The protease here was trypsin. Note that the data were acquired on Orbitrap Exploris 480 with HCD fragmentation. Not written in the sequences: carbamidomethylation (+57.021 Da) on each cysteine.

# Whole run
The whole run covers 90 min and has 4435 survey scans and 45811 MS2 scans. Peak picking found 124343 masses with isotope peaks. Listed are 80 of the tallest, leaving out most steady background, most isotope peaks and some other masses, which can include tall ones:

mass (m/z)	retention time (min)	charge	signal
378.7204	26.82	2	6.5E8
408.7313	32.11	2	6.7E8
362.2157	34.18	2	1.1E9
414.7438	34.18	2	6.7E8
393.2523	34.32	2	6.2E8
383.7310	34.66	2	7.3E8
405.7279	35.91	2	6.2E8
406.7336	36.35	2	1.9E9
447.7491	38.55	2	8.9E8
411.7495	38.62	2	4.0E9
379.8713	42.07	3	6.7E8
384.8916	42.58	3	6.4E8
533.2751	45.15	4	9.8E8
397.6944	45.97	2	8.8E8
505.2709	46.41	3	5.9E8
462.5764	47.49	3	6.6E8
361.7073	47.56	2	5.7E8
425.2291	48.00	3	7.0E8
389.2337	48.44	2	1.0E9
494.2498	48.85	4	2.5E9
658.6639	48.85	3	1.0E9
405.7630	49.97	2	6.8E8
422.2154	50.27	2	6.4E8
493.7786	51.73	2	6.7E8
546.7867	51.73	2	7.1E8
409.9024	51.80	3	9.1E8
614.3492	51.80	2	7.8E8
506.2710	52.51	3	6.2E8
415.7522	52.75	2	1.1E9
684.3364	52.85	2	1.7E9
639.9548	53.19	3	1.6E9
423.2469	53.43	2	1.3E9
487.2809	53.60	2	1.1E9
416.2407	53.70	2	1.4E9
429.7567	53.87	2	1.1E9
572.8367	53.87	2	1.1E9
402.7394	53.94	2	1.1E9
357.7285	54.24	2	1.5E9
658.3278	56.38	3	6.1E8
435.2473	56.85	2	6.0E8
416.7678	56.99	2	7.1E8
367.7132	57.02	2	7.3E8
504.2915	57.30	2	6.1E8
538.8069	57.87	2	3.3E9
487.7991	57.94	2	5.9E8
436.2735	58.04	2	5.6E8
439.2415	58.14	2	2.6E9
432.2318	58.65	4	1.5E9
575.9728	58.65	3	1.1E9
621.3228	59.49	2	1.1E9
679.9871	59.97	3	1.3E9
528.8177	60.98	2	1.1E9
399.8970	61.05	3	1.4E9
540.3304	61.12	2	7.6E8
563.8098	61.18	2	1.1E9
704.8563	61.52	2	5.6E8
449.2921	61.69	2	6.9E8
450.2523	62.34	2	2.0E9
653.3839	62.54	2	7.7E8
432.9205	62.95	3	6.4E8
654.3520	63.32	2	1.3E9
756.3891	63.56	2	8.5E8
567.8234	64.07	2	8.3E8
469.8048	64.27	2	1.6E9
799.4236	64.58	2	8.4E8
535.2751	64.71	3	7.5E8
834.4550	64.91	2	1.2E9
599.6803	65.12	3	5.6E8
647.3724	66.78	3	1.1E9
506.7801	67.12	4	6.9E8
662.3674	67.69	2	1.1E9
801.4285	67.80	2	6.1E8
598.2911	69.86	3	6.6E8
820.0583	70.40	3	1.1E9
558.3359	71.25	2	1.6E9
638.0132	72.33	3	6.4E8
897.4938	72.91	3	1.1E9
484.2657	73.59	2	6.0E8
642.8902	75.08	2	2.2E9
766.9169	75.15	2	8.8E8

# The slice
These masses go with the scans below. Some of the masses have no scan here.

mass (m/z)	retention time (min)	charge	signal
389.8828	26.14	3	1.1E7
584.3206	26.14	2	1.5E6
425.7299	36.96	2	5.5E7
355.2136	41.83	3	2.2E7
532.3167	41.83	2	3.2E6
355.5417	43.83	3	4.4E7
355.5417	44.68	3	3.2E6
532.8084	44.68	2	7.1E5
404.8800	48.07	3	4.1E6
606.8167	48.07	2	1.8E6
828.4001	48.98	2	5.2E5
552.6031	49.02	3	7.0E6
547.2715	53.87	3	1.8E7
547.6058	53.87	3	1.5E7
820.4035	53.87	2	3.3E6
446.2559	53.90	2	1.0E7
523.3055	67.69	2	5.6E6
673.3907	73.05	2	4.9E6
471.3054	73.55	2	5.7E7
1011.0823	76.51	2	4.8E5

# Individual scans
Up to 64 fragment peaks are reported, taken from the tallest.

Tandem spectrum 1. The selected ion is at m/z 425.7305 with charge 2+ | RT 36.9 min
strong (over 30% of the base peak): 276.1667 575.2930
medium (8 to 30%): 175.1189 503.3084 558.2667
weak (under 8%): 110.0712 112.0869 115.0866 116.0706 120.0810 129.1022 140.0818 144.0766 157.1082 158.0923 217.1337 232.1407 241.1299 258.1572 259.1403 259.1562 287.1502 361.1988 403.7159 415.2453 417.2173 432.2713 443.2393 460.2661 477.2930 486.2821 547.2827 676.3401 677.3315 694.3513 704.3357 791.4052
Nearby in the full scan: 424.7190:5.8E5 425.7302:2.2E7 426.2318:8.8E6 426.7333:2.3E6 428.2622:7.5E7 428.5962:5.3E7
Marked peaks: 175.1189 y1 +R, 276.1667 y2 +T, 547.2827 y5 +GVD, 694.3513 y6 +F, 361.1988 b3 +RFG, 460.2661 b4 +V, 575.2930 b5 +D, 676.3401 b6 +T, 157.1082 y1-18, 158.0923 y1-17, 258.1572 y2-18, 259.1403 y2-17, 677.3315 y6-17, 287.1502 b2-17, 443.2393 b4-17, 558.2667 b5-17, 432.2713 a4, 417.2173 prec-17^2+, 112.0869 Imm-R-17, 120.0810 Imm-F
Best candidate: RFGVDTR [0.99]

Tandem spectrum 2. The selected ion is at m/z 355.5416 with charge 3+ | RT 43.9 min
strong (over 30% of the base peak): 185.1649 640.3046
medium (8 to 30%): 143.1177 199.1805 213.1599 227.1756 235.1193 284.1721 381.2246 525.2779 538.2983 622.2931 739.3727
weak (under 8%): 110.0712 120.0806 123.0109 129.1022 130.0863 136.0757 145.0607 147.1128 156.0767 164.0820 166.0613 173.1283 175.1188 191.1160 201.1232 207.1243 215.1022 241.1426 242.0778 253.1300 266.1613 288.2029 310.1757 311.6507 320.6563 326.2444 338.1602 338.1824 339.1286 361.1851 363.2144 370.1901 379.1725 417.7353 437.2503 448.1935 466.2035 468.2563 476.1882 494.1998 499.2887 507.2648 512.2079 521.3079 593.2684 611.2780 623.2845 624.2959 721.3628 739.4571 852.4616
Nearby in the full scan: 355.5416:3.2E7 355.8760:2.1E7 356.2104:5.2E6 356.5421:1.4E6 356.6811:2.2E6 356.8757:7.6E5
Marked peaks: 147.1128 y1 +K, 284.1721 y2 +H, 381.2246 y3 +P, 191.1160 y3^2+, 468.2563 y4 +S, 525.2779 y5 +G, 640.3046 y6 +N(+0.98), 320.6563 y6^2+, 739.3727 y7 +V, 370.1901 y7^2+, 852.4616 y8 +L, 213.1599 b2 +VI, 326.2444 b3 +L, 129.1022 y1-18, 130.0863 y1-17, 266.1613 y2-18, 363.2144 y3-18, 507.2648 y5-18, 622.2931 y6-18, 623.2845 y6-17, 311.6507 y6-18^2+, 721.3628 y7-18, 361.1851 y7-18^2+, 185.1649 a2, 145.0607 internal-GS, 199.1805 internal-IL-28, 207.1243 internal-PH-28, 215.1022 internal-VN(+0.98), 227.1756 internal-IL, 235.1193 internal-PH, 379.1725 internal-GSPH, 110.0712 Imm-H
Best candidate: VILVN(+0.98)GSPHK [0.99]

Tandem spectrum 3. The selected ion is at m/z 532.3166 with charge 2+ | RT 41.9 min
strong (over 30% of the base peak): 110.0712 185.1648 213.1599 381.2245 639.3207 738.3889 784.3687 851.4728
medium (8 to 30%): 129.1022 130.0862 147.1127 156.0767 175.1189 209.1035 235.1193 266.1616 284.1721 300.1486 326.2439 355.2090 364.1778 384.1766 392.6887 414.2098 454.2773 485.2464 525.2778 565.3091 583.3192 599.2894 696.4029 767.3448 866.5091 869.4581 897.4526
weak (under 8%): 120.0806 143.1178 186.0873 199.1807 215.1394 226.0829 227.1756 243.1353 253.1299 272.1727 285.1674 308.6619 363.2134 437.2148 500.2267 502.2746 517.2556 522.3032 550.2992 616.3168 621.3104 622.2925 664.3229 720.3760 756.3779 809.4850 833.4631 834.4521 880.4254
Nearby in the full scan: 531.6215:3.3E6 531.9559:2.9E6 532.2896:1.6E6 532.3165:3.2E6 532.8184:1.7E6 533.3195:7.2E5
Compared with scan 2, this peptide measures about 0.98 Da lighter. Recurring here: that scan's b2, b3, y1, y2, y3 and y5. Moved by the same mass: that scan's y6 to 639.3207, y7 to 738.3889, y8 to 851.4728.
Marked peaks: 147.1127 y1 +K, 284.1721 y2 +H, 381.2245 y3 +P, 525.2778 y5 +GS, 639.3207 y6 +N, 738.3889 y7 +V, 851.4728 y8 +L, 213.1599 b2 +VI, 326.2439 b3 +L, 129.1022 y1-18, 130.0862 y1-17, 266.1616 y2-18, 363.2134 y3-18, 621.3104 y6-18, 622.2925 y6-17, 720.3760 y7-18, 833.4631 y8-18, 834.4521 y8-17, 185.1648 a2, 199.1807 internal-IL-28, 227.1756 internal-IL, 235.1193 internal-PH, 110.0712 Imm-H
Best candidate: VILVNGSPHK [0.99]
Looks chimeric with: RQEANQGLIEVAHK, 3+, precursor 531.62. Ions: 285.1674 b2, 355.2090 y3, 414.2098 b3, 454.2773 y4, 485.2464 b4, 583.3192 y5, 599.2894 b5, 696.4029 y6, 784.3687 b7, 809.4850 y7, 866.5091 y8, 897.4526 b8

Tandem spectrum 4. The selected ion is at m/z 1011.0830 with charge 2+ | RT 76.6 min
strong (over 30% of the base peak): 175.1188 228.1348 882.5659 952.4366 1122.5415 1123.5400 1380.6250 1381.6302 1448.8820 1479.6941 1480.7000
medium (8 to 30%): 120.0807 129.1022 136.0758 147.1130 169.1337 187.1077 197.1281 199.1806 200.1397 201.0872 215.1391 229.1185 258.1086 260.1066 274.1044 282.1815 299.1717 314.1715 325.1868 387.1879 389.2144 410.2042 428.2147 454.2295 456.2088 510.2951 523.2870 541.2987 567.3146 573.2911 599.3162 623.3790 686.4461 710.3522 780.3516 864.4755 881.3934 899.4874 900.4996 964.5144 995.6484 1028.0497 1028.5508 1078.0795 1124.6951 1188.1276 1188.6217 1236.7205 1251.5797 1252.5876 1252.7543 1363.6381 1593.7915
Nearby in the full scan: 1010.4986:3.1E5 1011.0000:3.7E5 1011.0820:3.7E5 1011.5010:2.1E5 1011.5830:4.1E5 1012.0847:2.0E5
Marked peaks: 147.1130 y1 +K, 686.4461 y6, 882.5659 y8 +PV, 995.6484 y9 +I, 1124.6951 y10 +E, 1252.7543 y11 +Q, 1448.8820 y13 +PV, 187.1077 b2 +VS, 573.2911 b6, 129.1022 y1-18, 282.1815 b3-18, 274.1044 internal-TGD, 325.1868 internal-PVQ, 387.1879 internal-LTGD, 454.2295 internal-PVQE, 510.2951 internal-PVALE, 567.3146 internal-PVQEI, 623.3790 internal-PVALEI
Best candidate: VSLTGDPVQEIPVALEILK [0.90]
Looks chimeric with: EALNIVEEGIATFEDVDR, 2+, precursor 1010.50. Ions: 175.1188 y1, 201.0872 b2, 314.1715 b3, 389.2144 y3, 428.2147 b4, 541.2987 b5, 780.3516 y6, 952.4366 y8, 1122.5415 y10, 1251.5797 y11, 1380.6250 y12, 1479.6941 y13

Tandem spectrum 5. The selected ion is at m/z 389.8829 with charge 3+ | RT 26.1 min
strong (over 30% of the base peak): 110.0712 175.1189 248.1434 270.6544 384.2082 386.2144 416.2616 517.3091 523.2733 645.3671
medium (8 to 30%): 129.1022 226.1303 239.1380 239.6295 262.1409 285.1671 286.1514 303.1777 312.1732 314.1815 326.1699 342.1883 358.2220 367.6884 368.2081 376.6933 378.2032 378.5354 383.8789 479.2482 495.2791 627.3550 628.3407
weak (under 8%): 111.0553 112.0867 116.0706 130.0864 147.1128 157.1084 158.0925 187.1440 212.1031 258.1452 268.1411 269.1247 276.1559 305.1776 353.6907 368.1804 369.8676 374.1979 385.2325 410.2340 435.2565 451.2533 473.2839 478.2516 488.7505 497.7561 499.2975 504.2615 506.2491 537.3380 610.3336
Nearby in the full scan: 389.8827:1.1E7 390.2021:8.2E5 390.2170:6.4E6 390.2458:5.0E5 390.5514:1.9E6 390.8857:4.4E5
Marked peaks: 175.1189 y1 +R, 303.1777 y2 +Q, 416.2616 y3 +I, 517.3091 y4 +T, 645.3671 y5 +Q, 285.1671 b2 +RQ, 386.2144 b3 +T, 523.2733 b4 +H, 262.1409 b4^2+, 326.1699 b5^2+ +Q, 376.6933 b6^2+ +T, 157.1084 y1-18, 158.0925 y1-17, 286.1514 y2-17, 499.2975 y4-18, 627.3550 y5-18, 628.3407 y5-17, 314.1815 y5-18^2+, 497.7561 y8-17^2+, 268.1411 b2-17, 368.2081 b3-18, 506.2491 b4-17, 367.6884 b6-18^2+, 368.1804 b6-17^2+, 488.7505 b8-17^2+, 358.2220 a3, 495.2791 a4, 383.8789 prec-18^3+, 384.2082 prec-17^3+, 110.0712 Imm-H, 112.0867 Imm-R-17
Best candidate: RQTHQTIQR [0.99]

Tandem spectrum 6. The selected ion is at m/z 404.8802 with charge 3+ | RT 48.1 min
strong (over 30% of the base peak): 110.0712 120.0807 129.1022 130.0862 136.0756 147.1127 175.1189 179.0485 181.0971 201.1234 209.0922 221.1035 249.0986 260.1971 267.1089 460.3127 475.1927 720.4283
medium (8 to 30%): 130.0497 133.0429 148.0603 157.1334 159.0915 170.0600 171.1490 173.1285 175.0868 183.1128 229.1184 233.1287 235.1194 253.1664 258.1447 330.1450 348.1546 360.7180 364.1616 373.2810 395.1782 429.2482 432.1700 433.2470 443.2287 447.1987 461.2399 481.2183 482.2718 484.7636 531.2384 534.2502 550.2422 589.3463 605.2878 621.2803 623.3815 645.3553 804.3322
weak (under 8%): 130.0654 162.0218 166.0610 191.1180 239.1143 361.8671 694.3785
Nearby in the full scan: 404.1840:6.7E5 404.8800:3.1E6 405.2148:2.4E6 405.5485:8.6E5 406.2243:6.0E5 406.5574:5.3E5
Marked peaks: 147.1127 y1 +K, 260.1971 y2 +L, 373.2810 y3 +I, 460.3127 y4 +S, 623.3815 y5 +Y, 720.4283 y6 +P, 360.7180 y6^2+, 429.2482 y7^2+ +H, 361.8671 y9^3+ +PE, 129.1022 y1-18, 130.0862 y1-17, 484.7636 y8-18^2+, 209.0922 b2-18, 475.1927 b4-18, 330.1450 internal-PYS-18, 348.1546 internal-PYS, 364.1616 internal-PEH, 461.2399 internal-PYSI, 110.0712 Imm-H, 136.0756 Imm-Y
Best candidate: EPEHPYSILK [0.99]

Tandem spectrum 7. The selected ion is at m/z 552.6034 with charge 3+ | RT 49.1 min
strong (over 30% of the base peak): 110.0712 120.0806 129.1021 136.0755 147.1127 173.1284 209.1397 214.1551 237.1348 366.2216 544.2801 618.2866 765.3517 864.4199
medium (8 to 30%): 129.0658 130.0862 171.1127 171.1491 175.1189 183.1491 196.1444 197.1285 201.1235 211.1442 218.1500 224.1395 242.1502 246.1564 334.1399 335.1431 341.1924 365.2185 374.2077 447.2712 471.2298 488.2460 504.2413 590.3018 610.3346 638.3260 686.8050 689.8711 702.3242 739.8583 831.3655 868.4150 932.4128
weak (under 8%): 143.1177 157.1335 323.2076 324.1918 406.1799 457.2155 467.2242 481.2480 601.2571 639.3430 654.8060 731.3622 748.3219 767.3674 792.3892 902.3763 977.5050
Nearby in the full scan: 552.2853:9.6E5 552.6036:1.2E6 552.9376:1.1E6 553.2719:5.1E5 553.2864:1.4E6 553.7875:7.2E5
Marked peaks: 175.1189 y1 +R, 467.2242 y3 +YE, 686.8050 y11^2+, 171.1127 b2 +LG, 792.3892 y6-64, 654.8060 y11-64^2+, 143.1177 a2, 136.0755 Imm-Y
Best candidate: LGLSEGDKM(+15.99)EIYER [0.90]

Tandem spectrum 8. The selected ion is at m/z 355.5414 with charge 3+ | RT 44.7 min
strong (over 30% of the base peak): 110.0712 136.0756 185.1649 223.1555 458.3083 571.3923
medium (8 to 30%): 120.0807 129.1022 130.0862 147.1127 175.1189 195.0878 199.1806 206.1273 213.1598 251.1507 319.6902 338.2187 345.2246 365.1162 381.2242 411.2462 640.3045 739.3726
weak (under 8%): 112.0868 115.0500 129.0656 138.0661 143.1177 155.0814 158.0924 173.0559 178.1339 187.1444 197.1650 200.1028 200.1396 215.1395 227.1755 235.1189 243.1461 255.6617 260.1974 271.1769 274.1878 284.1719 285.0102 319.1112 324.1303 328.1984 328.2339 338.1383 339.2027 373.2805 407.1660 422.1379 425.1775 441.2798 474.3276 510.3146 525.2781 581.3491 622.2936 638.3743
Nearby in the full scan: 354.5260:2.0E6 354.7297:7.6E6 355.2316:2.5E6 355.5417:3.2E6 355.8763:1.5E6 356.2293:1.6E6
Same precursor as scan 2. Shared peaks include scan 2's b2, y1, y2, y3, y5, y6 and y7.
Marked peaks: 147.1127 y1 +K, 284.1719 y2 +H, 381.2242 y3 +P, 525.2781 y5 +GS, 640.3045 y6 +N(+0.98), 739.3726 y7 +V, 213.1598 b2 +VI, 129.1022 y1-18, 130.0862 y1-17, 622.2936 y6-18, 185.1649 a2, 110.0712 Imm-H
Best candidate: VILVN(+0.98)GSPHK [0.99]

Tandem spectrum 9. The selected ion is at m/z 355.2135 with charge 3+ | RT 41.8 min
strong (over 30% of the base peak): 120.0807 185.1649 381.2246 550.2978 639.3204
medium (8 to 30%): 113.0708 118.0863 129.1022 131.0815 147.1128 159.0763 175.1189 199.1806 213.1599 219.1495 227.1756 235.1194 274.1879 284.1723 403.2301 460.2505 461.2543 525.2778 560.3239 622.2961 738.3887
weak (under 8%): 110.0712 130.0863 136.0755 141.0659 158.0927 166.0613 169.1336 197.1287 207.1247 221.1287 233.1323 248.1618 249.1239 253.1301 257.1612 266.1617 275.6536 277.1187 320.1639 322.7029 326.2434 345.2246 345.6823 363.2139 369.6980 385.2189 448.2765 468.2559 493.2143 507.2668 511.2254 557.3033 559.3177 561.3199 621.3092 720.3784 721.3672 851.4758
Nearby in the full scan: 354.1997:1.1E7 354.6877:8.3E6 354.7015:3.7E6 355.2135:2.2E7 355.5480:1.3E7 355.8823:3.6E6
The same neutral mass as scan 3, in a different charge state and at about the same time. Shared peaks include that scan's b3, y1, y2, y3, y5, y6, y7 and y8.
Marked peaks: 147.1128 y1 +K, 284.1723 y2 +H, 381.2246 y3 +P, 468.2559 y4 +S, 525.2778 y5 +G, 639.3204 y6 +N, 320.1639 y6^2+, 738.3887 y7 +V, 369.6980 y7^2+, 851.4758 y8 +L, 213.1599 b2 +VI, 326.2434 b3 +L, 129.1022 y1-18, 130.0863 y1-17, 266.1617 y2-18, 363.2139 y3-18, 507.2668 y5-18, 621.3092 y6-18, 622.2961 y6-17, 720.3784 y7-18, 721.3672 y7-17, 185.1649 a2, 110.0712 Imm-H
Best candidate: VILVNGSPHK [0.99]

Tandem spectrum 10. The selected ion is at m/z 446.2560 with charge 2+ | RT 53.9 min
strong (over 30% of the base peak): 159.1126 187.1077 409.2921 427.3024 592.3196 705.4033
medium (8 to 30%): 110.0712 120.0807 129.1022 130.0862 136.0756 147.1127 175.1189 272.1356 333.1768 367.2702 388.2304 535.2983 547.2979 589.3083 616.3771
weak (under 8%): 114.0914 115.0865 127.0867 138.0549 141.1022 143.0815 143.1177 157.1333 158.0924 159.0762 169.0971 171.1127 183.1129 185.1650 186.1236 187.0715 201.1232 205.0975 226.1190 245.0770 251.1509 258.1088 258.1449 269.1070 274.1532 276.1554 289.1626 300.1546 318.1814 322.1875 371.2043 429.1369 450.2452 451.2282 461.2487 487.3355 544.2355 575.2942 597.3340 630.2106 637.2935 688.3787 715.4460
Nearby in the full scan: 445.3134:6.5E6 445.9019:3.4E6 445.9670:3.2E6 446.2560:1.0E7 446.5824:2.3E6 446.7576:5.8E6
Marked peaks: 175.1189 y1 +R, 289.1626 y2 +N, 388.2304 y3 +V, 535.2983 y4 +F, 592.3196 y5 +G, 705.4033 y6 +I, 187.1077 b2 +SV, 158.0924 y1-17, 272.1356 y2-17, 371.2043 y3-17, 575.2942 y5-17, 688.3787 y6-17, 169.0971 b2-18, 159.1126 a2, 143.1177 internal-IG-28, 171.1127 internal-IG, 205.0975 internal-GF, 318.1814 internal-IGF, 120.0807 Imm-F
Best candidate: SVIGFVNR [0.99]

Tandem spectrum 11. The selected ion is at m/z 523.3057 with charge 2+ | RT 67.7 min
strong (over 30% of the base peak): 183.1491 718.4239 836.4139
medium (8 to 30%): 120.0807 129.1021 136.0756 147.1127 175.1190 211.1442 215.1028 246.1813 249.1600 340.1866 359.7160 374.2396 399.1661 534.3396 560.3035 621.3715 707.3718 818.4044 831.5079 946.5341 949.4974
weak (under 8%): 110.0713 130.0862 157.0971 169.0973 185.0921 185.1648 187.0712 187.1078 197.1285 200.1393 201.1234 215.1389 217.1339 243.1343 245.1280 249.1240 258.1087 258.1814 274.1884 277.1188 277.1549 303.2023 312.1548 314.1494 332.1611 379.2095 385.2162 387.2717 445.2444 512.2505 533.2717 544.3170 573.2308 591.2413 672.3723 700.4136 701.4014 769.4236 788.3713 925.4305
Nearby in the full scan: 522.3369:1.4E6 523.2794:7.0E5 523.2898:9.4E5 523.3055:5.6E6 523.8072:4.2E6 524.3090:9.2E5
Marked peaks: 175.1190 y1 +R, 274.1884 y2 +V, 387.2717 y3 +L, 534.3396 y4 +F, 621.3715 y5 +S, 718.4239 y6 +P, 359.7160 y6^2+, 831.5079 y7 +I, 946.5341 y8 +D, 215.1028 b2 +VD, 700.4136 y6-18, 701.4014 y6-17, 187.1078 a2, 314.1494 internal-PSF-18, 332.1611 internal-PSF, 445.2444 internal-IPSF, 544.3170 internal-PSFLV, 120.0807 Imm-F
Best candidate: VDIPSFLVR [0.99]

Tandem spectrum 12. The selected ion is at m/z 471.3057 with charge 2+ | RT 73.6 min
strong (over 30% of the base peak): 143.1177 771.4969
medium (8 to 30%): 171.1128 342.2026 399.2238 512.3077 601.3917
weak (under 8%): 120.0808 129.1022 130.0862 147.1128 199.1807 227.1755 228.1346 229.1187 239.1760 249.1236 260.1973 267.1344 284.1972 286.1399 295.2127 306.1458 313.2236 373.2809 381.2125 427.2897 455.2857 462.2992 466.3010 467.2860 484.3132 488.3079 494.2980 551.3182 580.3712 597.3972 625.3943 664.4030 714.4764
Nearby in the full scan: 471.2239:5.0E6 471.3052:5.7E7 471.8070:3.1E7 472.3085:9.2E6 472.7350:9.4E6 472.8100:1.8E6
Marked peaks: 147.1128 y1 +K, 260.1973 y2 +L, 373.2809 y3 +L, 488.3079 y4 +D, 601.3917 y5 +L, 714.4764 y6 +I, 771.4969 y7 +G, 171.1128 b2 +GI, 228.1346 b3 +G, 129.1022 y1-18, 130.0862 y1-17, 551.3182 b6-18, 664.4030 b7-18, 143.1177 a2, 462.2992 prec-18^2+, 199.1807 internal-IL-28, 227.1755 internal-IL, 229.1187 internal-LD, 284.1972 internal-IGI, 342.2026 internal-ILD, 399.2238 internal-GILD, 455.2857 internal-ILDL
Best candidate: GIGILDLLK [0.99]

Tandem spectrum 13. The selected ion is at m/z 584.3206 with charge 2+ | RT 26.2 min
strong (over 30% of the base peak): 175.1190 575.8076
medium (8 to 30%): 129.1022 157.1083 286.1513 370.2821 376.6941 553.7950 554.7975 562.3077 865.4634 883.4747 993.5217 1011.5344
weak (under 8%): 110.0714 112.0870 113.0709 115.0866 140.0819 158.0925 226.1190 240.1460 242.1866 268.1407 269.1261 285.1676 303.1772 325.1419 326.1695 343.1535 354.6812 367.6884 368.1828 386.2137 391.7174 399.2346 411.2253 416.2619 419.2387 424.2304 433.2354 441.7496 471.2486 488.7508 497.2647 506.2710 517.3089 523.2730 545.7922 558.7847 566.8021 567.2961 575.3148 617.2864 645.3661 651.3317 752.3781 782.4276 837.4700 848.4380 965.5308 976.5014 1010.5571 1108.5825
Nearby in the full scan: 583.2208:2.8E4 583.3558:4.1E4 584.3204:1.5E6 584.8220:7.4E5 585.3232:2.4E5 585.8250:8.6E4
Same neutral mass as scan 5, in a different charge state and at about the same time. The peaks in common include scan 5's b4, b5^2+, b6^2+, y1, y2, y3, y4 and y5.
Marked peaks: 175.1190 y1 +R, 303.1772 y2 +Q, 416.2619 y3 +I, 517.3089 y4 +T, 645.3661 y5 +Q, 782.4276 y6 +H, 391.7174 y6^2+, 883.4747 y7 +T, 1011.5344 y8 +Q, 506.2710 y8^2+, 285.1676 b2 +RQ, 386.2137 b3 +T, 523.2730 b4 +H, 651.3317 b5 +Q, 326.1695 b5^2+, 752.3781 b6 +T, 376.6941 b6^2+, 865.4634 b7 +I, 433.2354 b7^2+, 993.5217 b8 +Q, 497.2647 b8^2+, 157.1083 y1-18, 158.0925 y1-17, 286.1513 y2-17, 399.2346 y3-17, 268.1407 b2-17, 367.6884 b6-18^2+, 368.1828 b6-17^2+, 848.4380 b7-17, 424.2304 b7-18^2+, 976.5014 b8-17, 488.7508 b8-17^2+, 837.4700 a7, 965.5308 a8, 575.3148 prec-18^2+, 575.8076 prec-17^2+, 110.0714 Imm-H, 112.0870 Imm-R-17
Best candidate: RQTHQTIQR [0.99]

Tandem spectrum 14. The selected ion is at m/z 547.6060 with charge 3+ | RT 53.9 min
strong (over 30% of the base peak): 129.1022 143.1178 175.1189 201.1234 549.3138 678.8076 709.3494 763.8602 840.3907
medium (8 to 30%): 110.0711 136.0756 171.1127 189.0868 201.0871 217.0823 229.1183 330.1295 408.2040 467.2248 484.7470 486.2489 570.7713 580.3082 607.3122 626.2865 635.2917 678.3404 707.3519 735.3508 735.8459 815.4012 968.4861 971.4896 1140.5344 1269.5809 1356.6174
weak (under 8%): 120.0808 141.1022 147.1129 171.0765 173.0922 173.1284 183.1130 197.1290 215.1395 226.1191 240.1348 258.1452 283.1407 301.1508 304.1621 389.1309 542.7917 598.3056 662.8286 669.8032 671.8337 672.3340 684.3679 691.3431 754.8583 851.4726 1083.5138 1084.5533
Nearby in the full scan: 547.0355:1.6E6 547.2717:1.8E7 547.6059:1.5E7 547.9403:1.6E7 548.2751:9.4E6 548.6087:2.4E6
Marked peaks: 175.1189 y1 +R, 304.1621 y2 +E, 467.2248 y3 +Y, 580.3082 y4 +I, 709.3494 y5 +E, 840.3907 y6 +M, 968.4861 y7 +K, 484.7470 y7^2+, 1083.5138 y8 +D, 1140.5344 y9 +G, 570.7713 y9^2+, 1269.5809 y10 +E, 635.2917 y10^2+, 1356.6174 y11 +S, 678.8076 y11^2+, 735.3508 y12^2+ +L, 763.8602 y13^2+ +G, 171.1127 b2 +LG, 691.3431 y5-18, 626.2865 y10-18^2+, 669.8032 y11-18^2+, 754.8583 y13-18^2+, 143.1178 a2, 173.1284 internal-LS-28, 183.1130 internal-LS-18, 189.0868 internal-SE-28, 201.1234 internal-LS, 217.0823 internal-SE, 240.1348 internal-GLS-18, 258.1452 internal-GLS, 301.1508 internal-GDK, 389.1309 internal-SEGD, 136.0756 Imm-Y, 735.8459 y12^2+ isotope
Best candidate: LGLSEGDKMEIYER at M+1 [0.99]

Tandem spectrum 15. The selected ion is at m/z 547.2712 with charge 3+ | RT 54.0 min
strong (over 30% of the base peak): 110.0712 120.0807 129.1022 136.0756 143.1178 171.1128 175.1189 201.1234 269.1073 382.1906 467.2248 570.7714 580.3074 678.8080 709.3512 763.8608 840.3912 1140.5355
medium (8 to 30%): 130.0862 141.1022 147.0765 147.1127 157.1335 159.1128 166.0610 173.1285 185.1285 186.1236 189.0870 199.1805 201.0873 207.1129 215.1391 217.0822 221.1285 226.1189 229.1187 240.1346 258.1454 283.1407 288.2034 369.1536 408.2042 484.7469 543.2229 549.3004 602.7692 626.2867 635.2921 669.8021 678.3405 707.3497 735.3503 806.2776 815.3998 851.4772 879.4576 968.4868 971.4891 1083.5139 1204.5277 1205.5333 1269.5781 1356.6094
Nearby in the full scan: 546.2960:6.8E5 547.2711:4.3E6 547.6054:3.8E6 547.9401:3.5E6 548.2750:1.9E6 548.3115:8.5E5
Against scan 7, this peptide measures about 16.00 Da lighter. Shared peaks include that scan's b2, y1 and y3. Moved by the same mass, divided by the ion's charge: scan 7's y11^2+ to 678.8080.
Marked peaks: 175.1189 y1 +R, 467.2248 y3 +YE, 580.3074 y4 +I, 709.3512 y5 +E, 840.3912 y6 +M, 968.4868 y7 +K, 484.7469 y7^2+, 1083.5139 y8 +D, 1140.5355 y9 +G, 570.7714 y9^2+, 1269.5781 y10 +E, 635.2921 y10^2+, 1356.6094 y11 +S, 678.8080 y11^2+, 735.3503 y12^2+ +L, 763.8608 y13^2+ +G, 171.1128 b2 +LG, 626.2867 y10-18^2+, 669.8021 y11-18^2+, 143.1178 a2, 173.1285 internal-LS-28, 189.0870 internal-SE-28, 201.1234 internal-LS, 217.0822 internal-SE, 240.1346 internal-GLS-18, 258.1454 internal-GLS, 136.0756 Imm-Y
Best candidate: LGLSEGDKMEIYER [0.99]

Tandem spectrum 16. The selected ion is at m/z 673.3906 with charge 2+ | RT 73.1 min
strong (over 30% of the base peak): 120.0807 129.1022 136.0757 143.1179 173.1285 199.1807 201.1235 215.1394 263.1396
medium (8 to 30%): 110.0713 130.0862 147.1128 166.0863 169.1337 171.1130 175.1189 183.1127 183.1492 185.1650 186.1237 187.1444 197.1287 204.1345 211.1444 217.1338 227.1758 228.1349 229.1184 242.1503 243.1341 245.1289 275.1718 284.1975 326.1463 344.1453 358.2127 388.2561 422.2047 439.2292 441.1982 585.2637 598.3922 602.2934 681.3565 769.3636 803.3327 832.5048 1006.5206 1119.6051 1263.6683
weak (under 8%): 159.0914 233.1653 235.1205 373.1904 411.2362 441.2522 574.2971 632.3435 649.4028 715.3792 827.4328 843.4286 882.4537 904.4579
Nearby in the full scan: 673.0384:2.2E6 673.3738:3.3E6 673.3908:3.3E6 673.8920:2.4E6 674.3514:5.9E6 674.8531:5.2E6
Marked peaks: 147.1128 y1 +K, 204.1345 y2 +G, 275.1718 y3 +A, 388.2561 y4 +L, 1006.5206 y9, 1119.6051 y10 +I, 227.1758 b2 +LL, 129.1022 y1-18, 130.0862 y1-17, 186.1237 y2-18, 199.1807 a2, 242.1503 internal-LAG, 344.1453 internal-IDD, 120.0807 Imm-F
Best candidate: LLIDDIQFLAGK [0.80]; else LLIDDIQFIAGK [0.20]
The sequence fits with Ile and with Leu.

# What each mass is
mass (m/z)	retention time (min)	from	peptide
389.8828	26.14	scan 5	RQTHQTIQR
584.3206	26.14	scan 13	RQTHQTIQR
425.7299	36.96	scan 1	RFGVDTR
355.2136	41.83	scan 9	VILVNGSPHK
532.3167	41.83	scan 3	VILVNGSPHK
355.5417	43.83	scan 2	VILVN(+0.98)GSPHK
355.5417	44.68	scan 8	VILVN(+0.98)GSPHK
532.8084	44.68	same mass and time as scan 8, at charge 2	VILVN(+0.98)GSPHK
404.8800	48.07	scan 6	EPEHPYSILK
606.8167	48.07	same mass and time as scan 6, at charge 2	EPEHPYSILK
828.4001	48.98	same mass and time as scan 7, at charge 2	LGLSEGDKM(+15.99)EIYER
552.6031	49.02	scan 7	LGLSEGDKM(+15.99)EIYER
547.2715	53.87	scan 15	LGLSEGDKMEIYER
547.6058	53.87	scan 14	LGLSEGDKMEIYER at M+1
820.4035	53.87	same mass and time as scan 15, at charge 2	LGLSEGDKMEIYER
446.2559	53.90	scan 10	SVIGFVNR
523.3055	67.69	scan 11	VDIPSFLVR
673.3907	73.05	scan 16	LLIDDIQFLAGK (I or L uncertain)
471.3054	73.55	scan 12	GIGILDLLK
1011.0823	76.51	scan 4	VSLTGDPVQEIPVALEILK